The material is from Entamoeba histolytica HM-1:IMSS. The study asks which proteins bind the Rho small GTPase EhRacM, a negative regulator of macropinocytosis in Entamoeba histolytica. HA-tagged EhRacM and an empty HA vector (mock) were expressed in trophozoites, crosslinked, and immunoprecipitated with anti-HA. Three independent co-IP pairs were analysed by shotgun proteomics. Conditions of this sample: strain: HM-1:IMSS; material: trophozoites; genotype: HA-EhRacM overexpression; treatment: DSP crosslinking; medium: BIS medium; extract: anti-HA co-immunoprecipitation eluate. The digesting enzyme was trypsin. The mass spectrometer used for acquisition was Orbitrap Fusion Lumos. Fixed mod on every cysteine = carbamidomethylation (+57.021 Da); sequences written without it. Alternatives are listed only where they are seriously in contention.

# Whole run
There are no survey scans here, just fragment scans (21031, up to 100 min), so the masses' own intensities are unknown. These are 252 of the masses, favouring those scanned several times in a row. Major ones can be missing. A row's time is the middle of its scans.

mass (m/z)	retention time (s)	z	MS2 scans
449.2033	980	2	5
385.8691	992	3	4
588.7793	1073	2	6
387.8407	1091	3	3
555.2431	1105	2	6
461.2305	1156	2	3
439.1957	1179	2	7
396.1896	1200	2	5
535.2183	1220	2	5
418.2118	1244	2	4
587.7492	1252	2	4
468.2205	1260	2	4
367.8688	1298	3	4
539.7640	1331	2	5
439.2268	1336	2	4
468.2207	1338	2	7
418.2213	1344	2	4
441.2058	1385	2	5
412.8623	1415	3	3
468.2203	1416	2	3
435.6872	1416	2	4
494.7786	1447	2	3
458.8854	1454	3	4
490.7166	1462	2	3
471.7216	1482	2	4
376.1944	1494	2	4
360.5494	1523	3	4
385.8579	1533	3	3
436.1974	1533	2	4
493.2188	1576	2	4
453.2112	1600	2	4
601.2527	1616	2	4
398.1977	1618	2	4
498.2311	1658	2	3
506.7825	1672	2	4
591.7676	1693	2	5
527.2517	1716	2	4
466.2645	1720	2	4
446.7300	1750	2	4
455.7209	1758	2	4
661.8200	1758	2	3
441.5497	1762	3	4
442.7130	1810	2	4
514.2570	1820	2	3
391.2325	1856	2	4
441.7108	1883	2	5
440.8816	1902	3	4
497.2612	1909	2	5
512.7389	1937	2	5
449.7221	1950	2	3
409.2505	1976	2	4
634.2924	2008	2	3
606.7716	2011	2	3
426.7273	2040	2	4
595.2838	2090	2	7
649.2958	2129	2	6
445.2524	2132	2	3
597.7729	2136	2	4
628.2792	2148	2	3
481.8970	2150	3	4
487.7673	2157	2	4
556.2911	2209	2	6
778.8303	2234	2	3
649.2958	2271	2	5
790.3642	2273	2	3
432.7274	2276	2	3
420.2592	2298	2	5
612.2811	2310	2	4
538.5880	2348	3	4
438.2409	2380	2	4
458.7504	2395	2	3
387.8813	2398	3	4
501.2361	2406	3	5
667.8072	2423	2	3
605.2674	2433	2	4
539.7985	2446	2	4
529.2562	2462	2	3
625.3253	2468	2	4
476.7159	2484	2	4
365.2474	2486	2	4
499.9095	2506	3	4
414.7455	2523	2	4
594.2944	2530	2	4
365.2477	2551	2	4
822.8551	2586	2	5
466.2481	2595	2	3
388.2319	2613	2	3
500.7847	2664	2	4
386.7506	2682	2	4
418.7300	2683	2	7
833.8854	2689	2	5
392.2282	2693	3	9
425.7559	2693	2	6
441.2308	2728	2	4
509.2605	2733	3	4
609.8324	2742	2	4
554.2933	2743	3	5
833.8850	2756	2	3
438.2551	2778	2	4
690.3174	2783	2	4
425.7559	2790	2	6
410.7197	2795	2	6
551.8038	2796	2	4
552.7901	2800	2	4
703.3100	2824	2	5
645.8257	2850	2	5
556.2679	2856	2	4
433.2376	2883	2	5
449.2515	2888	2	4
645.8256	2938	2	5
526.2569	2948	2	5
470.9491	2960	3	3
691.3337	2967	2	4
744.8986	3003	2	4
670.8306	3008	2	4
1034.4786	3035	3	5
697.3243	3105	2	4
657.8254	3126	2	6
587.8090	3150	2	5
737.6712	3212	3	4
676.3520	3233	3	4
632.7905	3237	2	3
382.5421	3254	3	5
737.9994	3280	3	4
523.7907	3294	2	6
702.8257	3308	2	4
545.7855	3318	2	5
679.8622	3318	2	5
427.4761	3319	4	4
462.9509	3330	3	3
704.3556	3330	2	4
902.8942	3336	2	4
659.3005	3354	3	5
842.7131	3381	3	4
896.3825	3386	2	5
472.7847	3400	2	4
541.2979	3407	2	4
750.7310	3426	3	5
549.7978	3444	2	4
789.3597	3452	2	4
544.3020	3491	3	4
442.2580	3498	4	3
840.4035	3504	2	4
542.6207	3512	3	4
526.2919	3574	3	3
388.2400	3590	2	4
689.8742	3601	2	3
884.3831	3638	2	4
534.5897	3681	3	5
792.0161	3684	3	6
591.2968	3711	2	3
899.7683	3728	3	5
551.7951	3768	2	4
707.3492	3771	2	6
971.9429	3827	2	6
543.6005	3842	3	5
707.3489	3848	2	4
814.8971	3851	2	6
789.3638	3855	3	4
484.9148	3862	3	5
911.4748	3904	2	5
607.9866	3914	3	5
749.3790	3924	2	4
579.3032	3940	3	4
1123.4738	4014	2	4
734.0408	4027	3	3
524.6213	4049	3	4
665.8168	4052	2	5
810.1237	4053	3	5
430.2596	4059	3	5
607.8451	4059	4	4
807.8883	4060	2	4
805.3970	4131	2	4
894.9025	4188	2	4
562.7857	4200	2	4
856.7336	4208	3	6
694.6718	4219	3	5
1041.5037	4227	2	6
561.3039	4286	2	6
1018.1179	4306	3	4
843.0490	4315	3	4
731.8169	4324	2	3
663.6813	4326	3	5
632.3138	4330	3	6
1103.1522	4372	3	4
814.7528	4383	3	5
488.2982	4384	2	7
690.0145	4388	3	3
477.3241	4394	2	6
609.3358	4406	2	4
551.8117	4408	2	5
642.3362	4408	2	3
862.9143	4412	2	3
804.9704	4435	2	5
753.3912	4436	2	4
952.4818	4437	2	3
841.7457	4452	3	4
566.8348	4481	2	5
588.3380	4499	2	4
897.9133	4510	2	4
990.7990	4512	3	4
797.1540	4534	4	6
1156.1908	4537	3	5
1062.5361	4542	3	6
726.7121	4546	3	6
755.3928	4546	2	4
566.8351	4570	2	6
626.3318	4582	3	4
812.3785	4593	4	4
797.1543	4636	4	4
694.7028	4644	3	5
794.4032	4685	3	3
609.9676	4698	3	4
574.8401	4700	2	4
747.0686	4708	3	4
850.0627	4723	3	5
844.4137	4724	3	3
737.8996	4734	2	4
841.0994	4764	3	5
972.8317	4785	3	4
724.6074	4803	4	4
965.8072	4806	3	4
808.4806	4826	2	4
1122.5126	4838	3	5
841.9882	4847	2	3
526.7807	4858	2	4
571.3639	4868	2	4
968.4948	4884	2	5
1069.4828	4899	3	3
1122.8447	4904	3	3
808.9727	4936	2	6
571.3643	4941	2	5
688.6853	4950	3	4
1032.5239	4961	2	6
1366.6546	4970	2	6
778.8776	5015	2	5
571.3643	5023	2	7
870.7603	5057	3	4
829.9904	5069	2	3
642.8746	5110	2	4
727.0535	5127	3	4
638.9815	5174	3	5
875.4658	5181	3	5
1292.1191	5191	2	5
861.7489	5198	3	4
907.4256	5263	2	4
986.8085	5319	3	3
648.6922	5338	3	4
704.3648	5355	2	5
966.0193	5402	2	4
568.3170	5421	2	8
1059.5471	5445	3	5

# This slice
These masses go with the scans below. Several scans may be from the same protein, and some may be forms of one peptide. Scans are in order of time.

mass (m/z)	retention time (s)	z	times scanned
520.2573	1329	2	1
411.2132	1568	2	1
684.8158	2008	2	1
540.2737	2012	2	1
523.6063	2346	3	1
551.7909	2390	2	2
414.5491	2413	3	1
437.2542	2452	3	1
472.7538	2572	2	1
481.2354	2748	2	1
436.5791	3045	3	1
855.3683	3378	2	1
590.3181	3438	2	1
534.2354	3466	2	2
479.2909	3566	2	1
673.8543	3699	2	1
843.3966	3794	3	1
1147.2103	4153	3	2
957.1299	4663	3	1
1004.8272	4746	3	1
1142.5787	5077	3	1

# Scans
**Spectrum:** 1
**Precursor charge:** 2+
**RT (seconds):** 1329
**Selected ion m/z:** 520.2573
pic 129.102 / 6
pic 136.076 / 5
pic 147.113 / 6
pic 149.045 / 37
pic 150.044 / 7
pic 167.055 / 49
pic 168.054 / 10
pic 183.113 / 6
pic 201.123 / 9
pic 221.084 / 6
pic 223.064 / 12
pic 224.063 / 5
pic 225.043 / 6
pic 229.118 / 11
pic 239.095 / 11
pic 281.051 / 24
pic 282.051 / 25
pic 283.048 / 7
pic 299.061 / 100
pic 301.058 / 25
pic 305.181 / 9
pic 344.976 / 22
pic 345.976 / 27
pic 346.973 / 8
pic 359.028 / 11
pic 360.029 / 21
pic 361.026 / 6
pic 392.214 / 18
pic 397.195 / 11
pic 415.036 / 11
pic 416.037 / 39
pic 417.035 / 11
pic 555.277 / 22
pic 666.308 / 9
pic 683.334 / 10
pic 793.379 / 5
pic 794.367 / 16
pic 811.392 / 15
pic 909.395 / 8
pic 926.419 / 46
Explained peaks:
ion	m/z
y1 +K	147.113
y3 +GT	305.181
y4 +S	392.214
y5 +Y	555.277
y6 +Q	683.334
y7 +Q	811.392
y8 +D	926.419
b2 +ID	229.118
y1-H2O	129.102
y6-NH3	666.308
y7-H2O	793.379
y7-NH3	794.367
y7-H2O²⁺	397.195
y8-NH3	909.395
a2	201.123
imm(Y)	136.076
Sequences that fit: {"IDQQYSGTK": "99%"}
Protein: Coronin (EHI_083590, C4M943)

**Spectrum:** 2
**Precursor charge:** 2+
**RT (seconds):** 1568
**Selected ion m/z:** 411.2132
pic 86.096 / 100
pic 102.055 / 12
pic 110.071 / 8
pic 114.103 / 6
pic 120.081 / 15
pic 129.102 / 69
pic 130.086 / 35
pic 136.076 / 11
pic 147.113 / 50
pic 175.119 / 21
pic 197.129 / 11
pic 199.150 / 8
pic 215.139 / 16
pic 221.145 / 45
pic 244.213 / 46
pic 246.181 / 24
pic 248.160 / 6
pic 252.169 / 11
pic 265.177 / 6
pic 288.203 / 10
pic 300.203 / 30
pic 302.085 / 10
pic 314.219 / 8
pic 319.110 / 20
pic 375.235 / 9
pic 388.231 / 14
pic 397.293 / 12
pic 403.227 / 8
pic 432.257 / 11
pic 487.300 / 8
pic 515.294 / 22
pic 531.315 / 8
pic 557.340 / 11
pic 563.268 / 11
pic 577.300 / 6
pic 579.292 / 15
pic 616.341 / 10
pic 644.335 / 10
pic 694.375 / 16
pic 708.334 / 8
Explained peaks:
ion	m/z
y1 +R	175.119
y2 +L	288.203
y3 +S	375.235
y4 +G	432.257
y5 +M(ox)	579.292
y6 +E	708.334
y5-CH4SO	515.294
y6-CH4SO	644.335
a2	215.139
imm(L/I)	86.096
imm(E)	102.055
Sequences that fit: {"IEM(ox)GSLR": "99%"}
Protein: Uncharacterized protein (EHI_092520, C4LV14)

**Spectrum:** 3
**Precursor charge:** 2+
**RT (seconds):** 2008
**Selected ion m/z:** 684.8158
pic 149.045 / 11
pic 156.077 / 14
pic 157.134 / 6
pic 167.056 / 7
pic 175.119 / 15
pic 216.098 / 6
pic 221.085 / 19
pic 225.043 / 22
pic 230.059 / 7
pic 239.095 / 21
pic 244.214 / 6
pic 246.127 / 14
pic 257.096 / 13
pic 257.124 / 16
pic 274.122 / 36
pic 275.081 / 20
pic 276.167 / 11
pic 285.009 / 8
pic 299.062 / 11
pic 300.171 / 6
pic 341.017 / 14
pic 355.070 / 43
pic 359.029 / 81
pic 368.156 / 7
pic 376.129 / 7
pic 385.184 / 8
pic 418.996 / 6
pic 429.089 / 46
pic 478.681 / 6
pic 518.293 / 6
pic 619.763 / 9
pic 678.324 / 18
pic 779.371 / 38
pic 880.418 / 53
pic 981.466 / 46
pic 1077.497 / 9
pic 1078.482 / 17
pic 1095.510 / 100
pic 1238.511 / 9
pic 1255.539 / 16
Explained peaks:
ion	m/z
y1 +R	175.119
y2 +T	276.167
y4 +EI	518.293
y5 +C	678.324
y6 +T	779.371
y7 +T	880.418
y8 +T	981.466
y9 +N	1095.510
y10 +C	1255.539
b2 +IC	274.122
y9-H2O	1077.497
y9-NH3	1078.482
y10-NH3	1238.511
y10-NH3²⁺	619.763
a2	246.127
int. NT	216.098
int. CN	275.081
int. CNT	376.129
Sequences that fit: {"ICNTTTCEITR": "99%"}
Protein: Coronin (EHI_083590, C4M943)

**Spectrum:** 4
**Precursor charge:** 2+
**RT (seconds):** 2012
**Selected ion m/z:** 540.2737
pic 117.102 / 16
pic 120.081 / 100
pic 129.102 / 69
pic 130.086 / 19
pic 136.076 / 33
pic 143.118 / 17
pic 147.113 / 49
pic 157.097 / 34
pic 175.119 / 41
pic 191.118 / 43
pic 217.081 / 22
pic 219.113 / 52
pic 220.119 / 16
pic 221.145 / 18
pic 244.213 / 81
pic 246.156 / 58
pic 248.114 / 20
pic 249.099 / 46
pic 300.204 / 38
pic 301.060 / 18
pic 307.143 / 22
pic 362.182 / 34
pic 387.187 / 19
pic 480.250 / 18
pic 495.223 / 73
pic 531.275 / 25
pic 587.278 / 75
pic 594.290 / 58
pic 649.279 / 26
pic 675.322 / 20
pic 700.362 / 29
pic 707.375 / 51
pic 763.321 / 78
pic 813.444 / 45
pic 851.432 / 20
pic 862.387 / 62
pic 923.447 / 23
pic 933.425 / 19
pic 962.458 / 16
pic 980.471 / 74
Explained peaks:
ion	m/z
y1 +K	147.113
y2 +C	307.143
y4 +ST	495.223
y5 +V	594.290
y6 +L	707.375
y8 +SE	923.447
y9 +G	980.471
b2 +VG	157.097
b9	933.425
y1-NH3	130.086
y9-H2O	962.458
a2	129.102
int. GSEL	387.187
Sequences that fit: {"VGSELVSTCK": "99%"}
Protein: Coronin (EHI_083590, C4M943)

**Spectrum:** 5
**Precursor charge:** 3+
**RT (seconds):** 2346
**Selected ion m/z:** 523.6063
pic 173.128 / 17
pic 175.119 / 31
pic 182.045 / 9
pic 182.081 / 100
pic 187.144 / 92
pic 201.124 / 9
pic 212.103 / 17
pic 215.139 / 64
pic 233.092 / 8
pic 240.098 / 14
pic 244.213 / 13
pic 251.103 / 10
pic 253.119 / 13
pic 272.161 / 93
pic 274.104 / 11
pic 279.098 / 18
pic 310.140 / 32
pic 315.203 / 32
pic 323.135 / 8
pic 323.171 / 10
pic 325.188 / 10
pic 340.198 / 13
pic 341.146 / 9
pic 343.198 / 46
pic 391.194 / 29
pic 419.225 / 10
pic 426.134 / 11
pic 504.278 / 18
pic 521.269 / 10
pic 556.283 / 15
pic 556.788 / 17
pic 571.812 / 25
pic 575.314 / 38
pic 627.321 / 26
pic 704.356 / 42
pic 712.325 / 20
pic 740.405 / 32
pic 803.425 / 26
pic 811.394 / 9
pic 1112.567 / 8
Explained peaks:
ion	m/z
y4	419.225
y5 +H	556.283
y6 +A	627.321
y7 +L	740.405
y10²⁺ +SDV	521.269
y11 +A	1112.567
y11²⁺	556.788
b2-NH3	240.098
b3-NH3	341.146
b7-H2O	712.325
b8-H2O	811.394
Sequences that fit: {"QQTVASDVLAHQGSK": "90%"}
Protein: Coronin (EHI_083590, C4M943)
Likely co-fragmented peptide: YDM(ox)PNKVEAITDR, charge 3, m/z 523.25; its peaks: y1 175.119, b2 279.098, y3 391.194, b3 426.134, y4 504.278, y5 575.314, y6 704.356, y7 803.425

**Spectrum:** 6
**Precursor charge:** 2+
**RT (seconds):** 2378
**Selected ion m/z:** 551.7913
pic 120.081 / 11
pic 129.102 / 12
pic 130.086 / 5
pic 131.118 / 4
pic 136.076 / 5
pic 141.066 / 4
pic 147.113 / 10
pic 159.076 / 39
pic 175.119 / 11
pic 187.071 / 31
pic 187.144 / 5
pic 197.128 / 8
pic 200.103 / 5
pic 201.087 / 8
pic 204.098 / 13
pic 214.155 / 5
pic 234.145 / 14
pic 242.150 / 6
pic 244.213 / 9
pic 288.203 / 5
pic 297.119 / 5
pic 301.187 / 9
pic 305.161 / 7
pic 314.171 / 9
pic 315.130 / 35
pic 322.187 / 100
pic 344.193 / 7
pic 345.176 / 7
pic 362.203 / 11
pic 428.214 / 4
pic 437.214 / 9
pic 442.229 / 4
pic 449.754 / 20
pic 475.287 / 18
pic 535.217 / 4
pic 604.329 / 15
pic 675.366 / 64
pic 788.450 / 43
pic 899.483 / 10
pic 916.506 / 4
Explained peaks:
ion	m/z
y1 +K	147.113
y2 +S	234.145
y3 +Q	362.203
y4 +L	475.287
y5 +E	604.329
y6 +A	675.366
y7 +I	788.450
y8 +Q	916.506
b2 +DA	187.071
b3 +Q	315.130
b4 +I	428.214
y1-H2O	129.102
y1-NH3	130.086
y3-H2O	344.193
y3-NH3	345.176
y8-NH3	899.483
y8-H2O²⁺	449.754
b3-H2O	297.119
a2	159.076
int. AQ	200.103
int. AE	201.087
int. QI-CO	214.155
int. QI	242.150
int. IAE	314.171
int. QIAE	442.229
Sequences that fit: {"DAQIAELQSK": "99%"}
Protein: Coronin (EHI_083590, C4M943)

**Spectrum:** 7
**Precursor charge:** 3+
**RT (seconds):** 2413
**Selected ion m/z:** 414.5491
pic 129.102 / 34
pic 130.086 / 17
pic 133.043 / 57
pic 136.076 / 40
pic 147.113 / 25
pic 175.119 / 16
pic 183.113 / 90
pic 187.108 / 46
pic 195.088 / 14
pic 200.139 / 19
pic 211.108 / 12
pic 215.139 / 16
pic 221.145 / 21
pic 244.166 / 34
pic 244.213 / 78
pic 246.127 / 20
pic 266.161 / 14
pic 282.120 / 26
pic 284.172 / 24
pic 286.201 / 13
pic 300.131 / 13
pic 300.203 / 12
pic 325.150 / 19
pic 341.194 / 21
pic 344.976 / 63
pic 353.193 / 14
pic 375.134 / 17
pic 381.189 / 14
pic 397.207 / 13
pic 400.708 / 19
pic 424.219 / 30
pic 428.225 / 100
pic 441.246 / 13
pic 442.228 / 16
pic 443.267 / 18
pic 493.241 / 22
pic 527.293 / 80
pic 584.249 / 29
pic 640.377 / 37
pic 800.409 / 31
Explained peaks:
ion	m/z
y1 +K	147.113
y2 +H	284.172
y3 +G	341.194
y4 +S	428.225
y5 +V	527.293
y6 +L	640.377
y7 +C	800.409
y7²⁺	400.708
b4	442.228
y1-H2O	129.102
y1-NH3	130.086
y2-H2O	266.161
b2-NH3	211.108
b3-H2O	325.150
b4-H2O	424.219
b5-H2O	584.249
a2	200.139
int. SGH	282.120
int. DVC	375.134
int. VSGH	381.189
imm(C(cam))	133.043
Sequences that fit: {"QVDVCLVSGHK": "99%"}
Protein: Coronin (EHI_083590, C4M943)

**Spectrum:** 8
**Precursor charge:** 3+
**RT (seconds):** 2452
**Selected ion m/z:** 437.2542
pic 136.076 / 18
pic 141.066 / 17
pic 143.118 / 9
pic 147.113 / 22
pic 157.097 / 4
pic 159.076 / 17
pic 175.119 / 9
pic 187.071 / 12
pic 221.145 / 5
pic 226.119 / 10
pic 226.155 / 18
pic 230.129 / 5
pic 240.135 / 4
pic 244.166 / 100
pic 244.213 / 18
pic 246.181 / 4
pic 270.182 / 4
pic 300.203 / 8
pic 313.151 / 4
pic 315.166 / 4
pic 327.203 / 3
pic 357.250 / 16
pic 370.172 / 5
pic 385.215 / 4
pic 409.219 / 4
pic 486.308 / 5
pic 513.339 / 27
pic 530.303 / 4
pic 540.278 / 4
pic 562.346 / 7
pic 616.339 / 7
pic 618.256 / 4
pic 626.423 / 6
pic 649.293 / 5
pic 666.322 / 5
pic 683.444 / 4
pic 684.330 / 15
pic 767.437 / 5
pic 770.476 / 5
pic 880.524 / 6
Explained peaks:
ion	m/z
y1 +K	147.113
y2 +P	244.166
y3 +I	357.250
y5 +GV	513.339
y6 +L	626.423
y7 +G	683.444
y8 +S	770.476
y11²⁺ +KPQ	562.346
b2 +GE	187.071
b3 +K	315.166
b5 +PQ	540.278
b7 +SG	684.330
y2-H2O	226.155
y9-H2O	880.524
b7-H2O	666.322
a2	159.076
int. GV	157.097
int. PQ	226.119
int. LGV	270.182
int. PQS	313.151
int. GLGV	327.203
int. PQSG	370.172
Sequences that fit: {"GEKPQSGLGVIPK": "99%"}
Protein: Coronin (EHI_083590, C4M943)

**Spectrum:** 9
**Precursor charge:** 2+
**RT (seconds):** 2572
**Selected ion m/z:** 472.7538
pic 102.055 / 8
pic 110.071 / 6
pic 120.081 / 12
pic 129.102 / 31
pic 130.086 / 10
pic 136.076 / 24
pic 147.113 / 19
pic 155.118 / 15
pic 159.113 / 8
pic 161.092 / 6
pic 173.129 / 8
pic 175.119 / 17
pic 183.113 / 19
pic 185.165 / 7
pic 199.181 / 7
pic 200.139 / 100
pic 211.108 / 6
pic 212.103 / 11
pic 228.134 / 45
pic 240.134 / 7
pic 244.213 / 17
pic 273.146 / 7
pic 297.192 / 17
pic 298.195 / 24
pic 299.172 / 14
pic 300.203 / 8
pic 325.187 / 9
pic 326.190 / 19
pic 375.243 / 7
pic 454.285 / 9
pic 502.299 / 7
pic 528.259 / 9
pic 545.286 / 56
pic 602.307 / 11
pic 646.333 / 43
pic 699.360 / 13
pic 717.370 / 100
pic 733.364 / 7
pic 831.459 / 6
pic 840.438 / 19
Explained peaks:
ion	m/z
y1 +R	175.119
y4 +PLC	545.286
y4²⁺	273.146
y5 +T	646.333
y6 +A	717.370
b2 +NL	228.134
b3 +A	299.172
y4-NH3	528.259
y6-H2O	699.360
b2-NH3	211.108
a2	200.139
Sequences that fit: {"NLATPLCR": "99%"}
Protein: Coronin (EHI_083590, C4M943)

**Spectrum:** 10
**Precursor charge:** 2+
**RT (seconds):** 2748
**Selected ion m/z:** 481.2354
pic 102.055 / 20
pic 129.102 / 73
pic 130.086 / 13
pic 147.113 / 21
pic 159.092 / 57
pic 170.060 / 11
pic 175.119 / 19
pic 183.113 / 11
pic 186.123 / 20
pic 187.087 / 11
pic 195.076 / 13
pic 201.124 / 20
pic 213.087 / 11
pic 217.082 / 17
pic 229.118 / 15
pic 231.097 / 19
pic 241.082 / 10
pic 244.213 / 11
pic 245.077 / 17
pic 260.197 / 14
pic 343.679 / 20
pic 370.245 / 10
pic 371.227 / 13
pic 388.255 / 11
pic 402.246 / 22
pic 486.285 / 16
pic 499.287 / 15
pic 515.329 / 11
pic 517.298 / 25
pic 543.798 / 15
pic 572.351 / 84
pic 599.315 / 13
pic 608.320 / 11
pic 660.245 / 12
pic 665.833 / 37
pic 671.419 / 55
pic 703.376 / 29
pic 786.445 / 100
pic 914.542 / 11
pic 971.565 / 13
Explained peaks:
ion	m/z
y1 +K	147.113
y2 +L	260.197
y3 +Q	388.255
y4 +E	517.298
y5 +W	703.376
y1-H2O	129.102
y1-NH3	130.086
y3-H2O	370.245
y3-NH3	371.227
y4-H2O	499.287
y5-NH3²⁺	343.679
b2-H2O	241.082
a1	102.055
a2	231.097
imm(W)	159.092
Sequences that fit: {"EEWEQLK": "99%"}
Protein: Coronin (EHI_083590, C4M943)
Likely co-fragmented peptide: IDEDGKDVGINIR, charge 3, m/z 481.92; its peaks: y1 175.119, b2 229.118, y3 402.246, y4 515.329, y5 572.351, y6 671.419, y7 786.445, y8 914.542, y9 971.565

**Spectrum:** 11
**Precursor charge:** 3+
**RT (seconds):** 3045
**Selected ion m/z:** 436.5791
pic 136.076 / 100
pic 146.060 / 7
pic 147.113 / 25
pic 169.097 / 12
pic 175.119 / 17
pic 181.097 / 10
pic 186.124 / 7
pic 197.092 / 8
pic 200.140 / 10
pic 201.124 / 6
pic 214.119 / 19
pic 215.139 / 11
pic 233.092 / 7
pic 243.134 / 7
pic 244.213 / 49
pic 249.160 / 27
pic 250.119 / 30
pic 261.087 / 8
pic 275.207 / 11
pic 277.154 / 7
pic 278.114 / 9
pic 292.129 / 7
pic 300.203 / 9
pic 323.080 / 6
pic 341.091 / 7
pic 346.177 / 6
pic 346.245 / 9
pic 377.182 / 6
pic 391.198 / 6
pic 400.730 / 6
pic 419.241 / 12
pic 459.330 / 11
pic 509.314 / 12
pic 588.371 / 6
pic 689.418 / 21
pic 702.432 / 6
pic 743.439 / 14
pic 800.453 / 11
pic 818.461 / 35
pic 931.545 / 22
Explained peaks:
ion	m/z
y1 +K	147.113
y2 +K	275.207
y3 +A	346.245
y4 +L	459.330
y5 +E	588.371
y6 +T	689.418
y7 +E	818.461
y8 +L	931.545
b2 +VN	214.119
b3 +Y	377.182
y7-H2O	800.453
y7-H2O²⁺	400.730
b2-NH3	197.092
a2	186.124
int. AK	200.140
int. LE-CO	215.139
int. LE	243.134
int. YL-CO	249.160
int. NY-CO	250.119
int. YL	277.154
int. NY	278.114
int. NYL	391.198
imm(Y)	136.076
Sequences that fit: {"VNYLETELAKK": "99%"}
Protein: Coronin (EHI_083590, C4M943)

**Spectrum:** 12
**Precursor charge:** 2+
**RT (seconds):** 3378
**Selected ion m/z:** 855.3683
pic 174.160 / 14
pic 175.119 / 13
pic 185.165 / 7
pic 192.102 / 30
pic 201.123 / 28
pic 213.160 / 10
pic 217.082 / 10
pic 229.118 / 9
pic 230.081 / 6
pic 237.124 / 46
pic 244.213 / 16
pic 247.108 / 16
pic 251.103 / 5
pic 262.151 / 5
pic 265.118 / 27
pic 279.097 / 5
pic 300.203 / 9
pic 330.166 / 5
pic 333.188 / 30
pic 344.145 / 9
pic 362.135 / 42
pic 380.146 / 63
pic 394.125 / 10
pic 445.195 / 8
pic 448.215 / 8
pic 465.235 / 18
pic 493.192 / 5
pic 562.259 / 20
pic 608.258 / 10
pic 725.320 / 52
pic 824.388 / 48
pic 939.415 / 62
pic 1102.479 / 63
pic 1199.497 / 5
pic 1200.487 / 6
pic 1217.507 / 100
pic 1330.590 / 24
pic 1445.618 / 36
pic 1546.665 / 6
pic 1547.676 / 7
Explained peaks:
ion	m/z
y1 +R	175.119
y2 +S	262.151
y3 +A	333.188
y4 +D	448.215
y5 +N	562.259
y6 +Y	725.320
y7 +V	824.388
y8 +D	939.415
y9 +Y	1102.479
y10 +D	1217.507
y11 +I	1330.590
y12 +D	1445.618
y13 +T	1546.665
b2 +YT	265.118
b3 +D	380.146
b5 +ID	608.258
y10-H2O	1199.497
y10-NH3	1200.487
b2-H2O	247.108
b3-H2O	362.135
a2	237.124
int. DI-CO	201.123
int. TD	217.082
int. DI	229.118
int. DY-CO	251.103
int. DY	279.097
int. TDI	330.166
int. DID	344.145
int. DYD	394.125
int. TDID	445.195
int. DYDV	493.192
y13 13C	1547.676
Sequences that fit: {"YTDIDYDVYNDASR": "99%"}
Protein: GPI mannosyltransferase 1 (EHI_029580, C4M7V9)

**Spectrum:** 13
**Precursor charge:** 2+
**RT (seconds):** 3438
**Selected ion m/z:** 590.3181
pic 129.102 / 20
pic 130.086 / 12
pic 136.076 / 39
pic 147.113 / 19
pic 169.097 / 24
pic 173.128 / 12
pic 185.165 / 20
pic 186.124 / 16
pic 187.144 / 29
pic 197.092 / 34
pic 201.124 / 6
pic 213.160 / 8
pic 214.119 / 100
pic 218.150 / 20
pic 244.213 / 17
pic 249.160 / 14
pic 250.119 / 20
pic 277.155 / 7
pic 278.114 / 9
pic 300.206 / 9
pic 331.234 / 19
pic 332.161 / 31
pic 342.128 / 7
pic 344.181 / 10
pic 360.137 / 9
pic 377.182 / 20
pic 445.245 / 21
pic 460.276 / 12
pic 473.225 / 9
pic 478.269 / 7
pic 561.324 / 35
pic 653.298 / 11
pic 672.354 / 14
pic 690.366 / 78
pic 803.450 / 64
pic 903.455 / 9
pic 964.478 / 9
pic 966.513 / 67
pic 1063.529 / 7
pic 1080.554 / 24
Compared with scan 11, this peptide measures about 128.09 Da lighter. Shared peaks include that scan's b2, b3 and y1. Moved by the same mass: scan 11's y3 to 218.150 (y2 here), y4 to 331.234 (y3 here), y5 to 460.276 (y4 here), y6 to 561.324 (y5 here), y7 to 690.366 (y6 here).
Explained peaks:
ion	m/z
y1 +K	147.113
y2 +A	218.150
y3 +L	331.234
y4 +E	460.276
y5 +T	561.324
y6 +E	690.366
y7 +L	803.450
y8 +Y	966.513
y9 +N	1080.554
b2 +VN	214.119
b3 +Y	377.182
y1-H2O	129.102
y1-NH3	130.086
y2-NH3	201.124
y6-H2O	672.354
y9-NH3	1063.529
b2-NH3	197.092
a2	186.124
int. YL-CO	249.160
int. NY-CO	250.119
int. YL	277.155
int. NY	278.114
int. ETE-H2O	342.128
int. LET	344.181
int. ETE	360.137
int. LETE	473.225
imm(Y)	136.076
Sequences that fit: {"VNYLETELAK": "99%"}
Protein: Coronin (EHI_083590, C4M943)

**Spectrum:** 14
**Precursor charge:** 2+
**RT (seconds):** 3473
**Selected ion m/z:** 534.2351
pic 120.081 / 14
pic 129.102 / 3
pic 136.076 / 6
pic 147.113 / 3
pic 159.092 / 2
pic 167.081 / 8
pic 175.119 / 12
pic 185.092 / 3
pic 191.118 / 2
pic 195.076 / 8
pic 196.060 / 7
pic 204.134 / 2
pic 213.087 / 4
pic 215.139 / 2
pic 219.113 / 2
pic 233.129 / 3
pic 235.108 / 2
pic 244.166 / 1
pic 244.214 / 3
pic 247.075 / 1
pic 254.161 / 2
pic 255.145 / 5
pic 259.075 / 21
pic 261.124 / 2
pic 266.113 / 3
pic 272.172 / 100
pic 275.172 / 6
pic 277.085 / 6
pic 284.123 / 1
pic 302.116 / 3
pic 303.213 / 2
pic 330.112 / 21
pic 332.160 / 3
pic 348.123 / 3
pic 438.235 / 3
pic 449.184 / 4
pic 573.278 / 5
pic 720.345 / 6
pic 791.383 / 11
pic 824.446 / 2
Explained peaks:
ion	m/z
y1 +R	175.119
y2 +P	272.172
y4 +WD	573.278
y5 +F	720.345
y6 +A	791.383
b2 +EM(ox)	277.085
b3 +A	348.123
y2-H2O	254.161
y2-NH3	255.145
b2-CH4SO	213.087
b2-H2O	259.075
b3-CH4SO	284.123
b3-H2O	330.112
int. AF-CO	191.118
int. AF	219.113
int. FWD	449.184
imm(F)	120.081
imm(W)	159.092
Sequences that fit: {"EM(ox)AFWDPR": "99%"}
Protein: Coronin (EHI_083590, C4M943)

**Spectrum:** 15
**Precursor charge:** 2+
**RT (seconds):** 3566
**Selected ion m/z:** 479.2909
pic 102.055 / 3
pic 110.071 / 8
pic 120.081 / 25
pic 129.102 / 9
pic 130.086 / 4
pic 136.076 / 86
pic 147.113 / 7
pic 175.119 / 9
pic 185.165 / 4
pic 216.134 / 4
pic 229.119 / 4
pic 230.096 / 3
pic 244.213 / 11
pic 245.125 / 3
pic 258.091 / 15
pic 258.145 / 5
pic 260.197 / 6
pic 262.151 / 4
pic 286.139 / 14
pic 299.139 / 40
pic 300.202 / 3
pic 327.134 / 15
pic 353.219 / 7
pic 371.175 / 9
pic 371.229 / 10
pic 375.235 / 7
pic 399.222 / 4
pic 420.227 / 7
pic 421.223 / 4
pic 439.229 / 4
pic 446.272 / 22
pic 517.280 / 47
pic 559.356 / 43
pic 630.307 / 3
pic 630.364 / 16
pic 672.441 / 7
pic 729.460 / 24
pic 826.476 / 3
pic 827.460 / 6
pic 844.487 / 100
Explained peaks:
ion	m/z
y1 +R	175.119
y5	630.364
y7 +TI	844.487
y7-H2O	826.476
y7-NH3	827.460
imm(E)	102.055
Sequences that fit: {"ITINEIVR": "35%", "IQELVLSR": "10%", "other": "55%"}
More than one peptide fits the precursor and some of the fragments.
Protein: Protein kinase domain containing protein (EHI_103240, B1N2Q1), if the peptide is right

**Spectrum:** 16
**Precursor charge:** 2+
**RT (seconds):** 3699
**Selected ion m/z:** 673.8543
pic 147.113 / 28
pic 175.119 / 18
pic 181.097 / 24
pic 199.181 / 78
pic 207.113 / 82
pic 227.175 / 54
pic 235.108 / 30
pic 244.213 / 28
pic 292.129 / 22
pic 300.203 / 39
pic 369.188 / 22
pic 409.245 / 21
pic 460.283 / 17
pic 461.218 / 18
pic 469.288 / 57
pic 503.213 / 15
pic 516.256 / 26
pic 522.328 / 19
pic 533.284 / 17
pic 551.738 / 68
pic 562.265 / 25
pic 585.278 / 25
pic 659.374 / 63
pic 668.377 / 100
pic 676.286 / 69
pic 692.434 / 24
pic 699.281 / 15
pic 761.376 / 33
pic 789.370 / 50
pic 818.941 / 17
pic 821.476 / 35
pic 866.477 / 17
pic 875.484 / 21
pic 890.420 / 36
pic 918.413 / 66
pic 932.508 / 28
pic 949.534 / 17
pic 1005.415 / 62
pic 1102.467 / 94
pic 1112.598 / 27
Explained peaks:
ion	m/z
y1 +K	147.113
y3 +YV	409.245
y4 +L	522.328
y6 +GI	692.434
y7 +E	821.476
y8 +Q	949.534
y9 +Y	1112.598
b2 +AY	235.108
y8-NH3	932.508
a2	207.113
Sequences that fit: {"AYYQEGILYVK": "99%"}
Protein: Heat shock protein, Hsp20 family, putative (EHI_193390, C4M4U3)

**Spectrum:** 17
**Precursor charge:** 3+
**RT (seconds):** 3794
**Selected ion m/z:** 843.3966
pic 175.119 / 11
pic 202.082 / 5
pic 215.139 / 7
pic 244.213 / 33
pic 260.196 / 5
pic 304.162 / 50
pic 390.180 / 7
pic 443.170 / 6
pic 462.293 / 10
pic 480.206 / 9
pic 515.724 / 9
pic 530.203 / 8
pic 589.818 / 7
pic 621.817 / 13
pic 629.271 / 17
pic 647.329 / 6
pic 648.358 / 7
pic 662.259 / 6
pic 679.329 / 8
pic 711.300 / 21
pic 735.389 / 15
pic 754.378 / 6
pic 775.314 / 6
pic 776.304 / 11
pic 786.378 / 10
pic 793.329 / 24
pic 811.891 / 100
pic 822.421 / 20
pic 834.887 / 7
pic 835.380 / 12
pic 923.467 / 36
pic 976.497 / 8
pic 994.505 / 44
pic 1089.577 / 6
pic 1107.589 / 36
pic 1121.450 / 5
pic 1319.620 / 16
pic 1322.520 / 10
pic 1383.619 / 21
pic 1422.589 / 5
Explained peaks:
ion	m/z
y2 +IK	260.196
y4 +TT	462.293
y6 +AD	648.358
y7 +S	735.389
y8 +S	822.421
y9 +T	923.467
y10 +A	994.505
y11 +L	1107.589
b7	793.329
b10 +PCA	1121.450
b12 +SN	1322.520
y10-H2O	976.497
y11-H2O	1089.577
b6-NH3	662.259
b7-H2O	775.314
b7-NH3	776.304
int. NPCA	443.170
int. PCASN	530.203
int. PCASNV	629.271
Sequences that fit: {"VGTCNFNPCASNVLATSSADTTIK": "90%"}
Protein: Coronin (EHI_083590, C4M943)

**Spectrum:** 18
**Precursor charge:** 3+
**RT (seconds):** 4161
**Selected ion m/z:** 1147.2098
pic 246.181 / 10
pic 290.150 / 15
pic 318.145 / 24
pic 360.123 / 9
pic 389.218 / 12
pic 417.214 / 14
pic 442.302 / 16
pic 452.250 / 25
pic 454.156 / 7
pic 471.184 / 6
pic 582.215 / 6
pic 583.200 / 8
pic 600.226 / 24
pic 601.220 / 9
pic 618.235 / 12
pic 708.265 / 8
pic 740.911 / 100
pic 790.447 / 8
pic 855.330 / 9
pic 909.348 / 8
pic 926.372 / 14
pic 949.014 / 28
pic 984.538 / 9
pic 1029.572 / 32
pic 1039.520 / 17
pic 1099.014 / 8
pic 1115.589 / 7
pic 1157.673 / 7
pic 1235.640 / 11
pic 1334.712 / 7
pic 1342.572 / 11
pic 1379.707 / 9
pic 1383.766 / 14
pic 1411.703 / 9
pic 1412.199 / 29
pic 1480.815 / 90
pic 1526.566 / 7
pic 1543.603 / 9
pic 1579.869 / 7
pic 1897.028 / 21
Explained peaks:
ion	m/z
y2 +VK	246.181
y4 +PV	442.302
y7 +SFN	790.447
y10 +PAA	1029.572
y11 +K	1157.673
y13 +PE	1383.766
y14 +P	1480.815
y14²⁺	740.911
y15 +V	1579.869
y18 +PGY	1897.028
y18²⁺	949.014
y19²⁺ +A	984.538
y26²⁺	1411.703
b6	618.235
b14	1543.603
y26-CH4SO²⁺	1379.707
b5-H2O	471.184
b6-H2O	600.226
b14-NH3	1526.566
int. PGY	318.145
int. PDM(ox)	360.123
int. PGYV	417.214
int. PPEK	452.250
int. PDM(ox)SFN	708.265
Sequences that fit: {"EGTSNEPDM(ox)SFNFAPGYVPPEKPAASFNPVVK": "90%"}
Protein: Coronin (EHI_083590, C4M943)

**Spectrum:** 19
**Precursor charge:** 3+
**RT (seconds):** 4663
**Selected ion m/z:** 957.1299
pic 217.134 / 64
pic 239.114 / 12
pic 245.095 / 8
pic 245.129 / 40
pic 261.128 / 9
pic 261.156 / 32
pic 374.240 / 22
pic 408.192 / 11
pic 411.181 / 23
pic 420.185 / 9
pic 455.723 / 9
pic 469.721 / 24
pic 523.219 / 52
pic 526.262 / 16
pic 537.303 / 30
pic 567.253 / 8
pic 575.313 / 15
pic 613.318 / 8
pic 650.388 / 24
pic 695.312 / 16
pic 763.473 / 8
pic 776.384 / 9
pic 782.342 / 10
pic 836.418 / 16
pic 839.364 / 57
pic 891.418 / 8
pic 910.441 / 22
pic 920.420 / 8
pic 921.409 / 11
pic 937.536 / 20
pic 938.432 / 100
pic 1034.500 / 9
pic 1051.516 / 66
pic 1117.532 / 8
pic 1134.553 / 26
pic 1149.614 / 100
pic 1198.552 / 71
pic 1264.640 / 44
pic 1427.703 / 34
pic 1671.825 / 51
Explained peaks:
ion	m/z
y3 +GGK	261.156
y4 +L	374.240
y5 +Y	537.303
y6 +L	650.388
y7 +I	763.473
y9 +SS	937.536
y11 +PD	1149.614
y11²⁺	575.313
y12 +D	1264.640
y13 +Y	1427.703
y15 +PF	1671.825
y15²⁺	836.418
b2 +HT	239.114
b5 +VDN	567.253
b6 +Q	695.312
b7 +S	782.342
b8 +G	839.364
b8²⁺	420.185
b9 +V	938.432
b9²⁺	469.721
b10 +L	1051.516
b10²⁺	526.262
b11 +M(ox)	1198.552
b8-H2O²⁺	411.181
b9-H2O	920.420
b9-NH3	921.409
b11-CH4SO	1134.553
a9	910.441
int. PF-CO	217.134
int. M(ox)P	245.095
int. PF	245.129
int. LM(ox)	261.128
int. PFY	408.192
int. PFYD	523.219
int. PDSSIL	613.318
Sequences that fit: {"HTVDNQSGVLM(ox)PFYDPDSSILYLGGK": "99%"}
Protein: Coronin (EHI_083590, C4M943)

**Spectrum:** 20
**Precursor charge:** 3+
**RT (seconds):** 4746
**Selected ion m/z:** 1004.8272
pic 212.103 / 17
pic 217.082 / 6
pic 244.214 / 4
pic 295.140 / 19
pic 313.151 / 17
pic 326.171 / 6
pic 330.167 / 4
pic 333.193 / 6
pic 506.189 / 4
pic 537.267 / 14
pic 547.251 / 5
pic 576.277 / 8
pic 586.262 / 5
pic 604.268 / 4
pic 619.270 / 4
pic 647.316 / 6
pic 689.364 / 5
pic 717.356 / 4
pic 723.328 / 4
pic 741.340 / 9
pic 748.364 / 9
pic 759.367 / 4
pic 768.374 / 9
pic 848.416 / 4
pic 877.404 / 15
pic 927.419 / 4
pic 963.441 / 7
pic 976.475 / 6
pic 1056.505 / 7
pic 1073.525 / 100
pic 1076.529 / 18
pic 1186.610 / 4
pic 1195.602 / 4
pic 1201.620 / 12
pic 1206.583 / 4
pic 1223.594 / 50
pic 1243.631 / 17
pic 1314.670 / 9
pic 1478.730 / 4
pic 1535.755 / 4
Explained peaks:
ion	m/z
y2 +WK	333.193
y4 +NE	576.277
y5 +A	647.316
y6 +T	748.364
y7 +E	877.404
y8 +V	976.475
y9 +P	1073.525
y9²⁺	537.267
y10 +I	1186.610
y11 +G	1243.631
y12 +A	1314.670
b7	848.416
b8 +D	963.441
b9 +I	1076.529
b10 +F	1223.594
b13²⁺ +PNT	768.374
y9-NH3	1056.505
b13-H2O²⁺	759.367
a10	1195.602
int. PN	212.103
int. SE	217.082
int. PNT-H2O	295.140
int. PNT	313.151
int. PVE	326.171
int. SEI	330.167
int. FQDD	506.189
int. PNTYA	547.251
Sequences that fit: {"KSEIFQDDIFPNTYAGIPVETANEWK": "99%"}
Protein: Coronin (EHI_083590, C4M943)

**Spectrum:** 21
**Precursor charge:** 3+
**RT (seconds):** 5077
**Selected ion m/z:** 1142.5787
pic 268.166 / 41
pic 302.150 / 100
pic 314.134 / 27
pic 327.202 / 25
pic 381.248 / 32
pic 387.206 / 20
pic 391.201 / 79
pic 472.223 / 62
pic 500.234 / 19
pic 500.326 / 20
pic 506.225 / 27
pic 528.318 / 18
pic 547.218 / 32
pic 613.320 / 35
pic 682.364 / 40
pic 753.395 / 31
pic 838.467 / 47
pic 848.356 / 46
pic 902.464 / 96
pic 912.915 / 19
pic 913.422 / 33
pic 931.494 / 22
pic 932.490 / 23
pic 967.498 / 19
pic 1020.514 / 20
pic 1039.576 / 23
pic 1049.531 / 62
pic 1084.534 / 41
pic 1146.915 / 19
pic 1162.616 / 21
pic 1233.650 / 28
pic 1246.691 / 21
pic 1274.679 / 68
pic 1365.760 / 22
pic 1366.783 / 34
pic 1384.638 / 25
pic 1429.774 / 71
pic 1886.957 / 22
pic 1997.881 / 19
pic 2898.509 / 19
Explained peaks:
ion	m/z
y3 +PM(ox)K	391.201
y4 +D	506.225
y8	902.464
y9 +F	1049.531
y10 +L	1162.616
y11 +A	1233.650
y13 +PV	1429.774
b5	500.234
b6 +I	613.320
b10	1084.534
y3-CH4SO	327.202
y8-CH4SO	838.467
b3-H2O	314.134
int. PVA	268.166
int. VPLA	381.248
int. PM(ox)QV	472.223
int. PVALF	528.318
Sequences that fit: {"TETAPIPM(ox)QVPLAVDSSNEPVALFPVTVDPM(ox)K": "90%"}
Protein: Uncharacterized protein (EHI_092520, C4LV14)

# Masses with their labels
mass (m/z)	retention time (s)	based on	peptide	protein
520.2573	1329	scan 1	IDQQYSGTK	Coronin (C4M943)
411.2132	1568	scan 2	IEM(ox)GSLR	Uncharacterized protein (C4LV14)
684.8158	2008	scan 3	ICNTTTCEITR	Coronin (C4M943)
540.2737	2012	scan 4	VGSELVSTCK	Coronin (C4M943)
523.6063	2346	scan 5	QQTVASDVLAHQGSK	Coronin (C4M943)
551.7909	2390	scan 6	DAQIAELQSK	Coronin (C4M943)
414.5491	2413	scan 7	QVDVCLVSGHK	Coronin (C4M943)
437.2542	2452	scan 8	GEKPQSGLGVIPK	Coronin (C4M943)
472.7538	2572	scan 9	NLATPLCR	Coronin (C4M943)
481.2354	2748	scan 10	EEWEQLK	Coronin (C4M943)
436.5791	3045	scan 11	VNYLETELAKK	Coronin (C4M943)
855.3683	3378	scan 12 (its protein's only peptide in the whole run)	YTDIDYDVYNDASR	GPI mannosyltransferase 1 (C4M7V9) (rests on one peptide)
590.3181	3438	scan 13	VNYLETELAK	Coronin (C4M943)
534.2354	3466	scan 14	EM(ox)AFWDPR	Coronin (C4M943)
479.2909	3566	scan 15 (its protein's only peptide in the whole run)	ITINEIVR (only a guess)	Protein kinase domain containing protein (B1N2Q1), if the peptide is right (rests on one peptide)
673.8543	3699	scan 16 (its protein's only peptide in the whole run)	AYYQEGILYVK	Heat shock protein, Hsp20 family, putative (C4M4U3) (rests on one peptide)
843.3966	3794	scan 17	VGTCNFNPCASNVLATSSADTTIK	Coronin (C4M943)
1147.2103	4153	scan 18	EGTSNEPDM(ox)SFNFAPGYVPPEKPAASFNPVVK	Coronin (C4M943)
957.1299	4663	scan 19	HTVDNQSGVLM(ox)PFYDPDSSILYLGGK	Coronin (C4M943)
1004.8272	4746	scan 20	KSEIFQDDIFPNTYAGIPVETANEWK	Coronin (C4M943)
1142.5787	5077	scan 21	TETAPIPM(ox)QVPLAVDSSNEPVALFPVTVDPM(ox)K	Uncharacterized protein (C4LV14)

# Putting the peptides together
- Scans 1, 3, 4, 5, 6, 7, 8, 9, 10, 11, 13, 14, 17, 18, 19 and 20: 16 peptides of Coronin (EHI_083590, C4M943). These scans cover residues 21-29, 70-80, 133-156, 184-193, 204-218, 243-297, 299-309, 328-385, 398-404 and 407-427 of its 433 residues.
- Scans 2 and 21: 2 peptides of Uncharacterized protein (EHI_092520, C4LV14). These scans cover residues 13-19 and 29-60 of its 256 residues.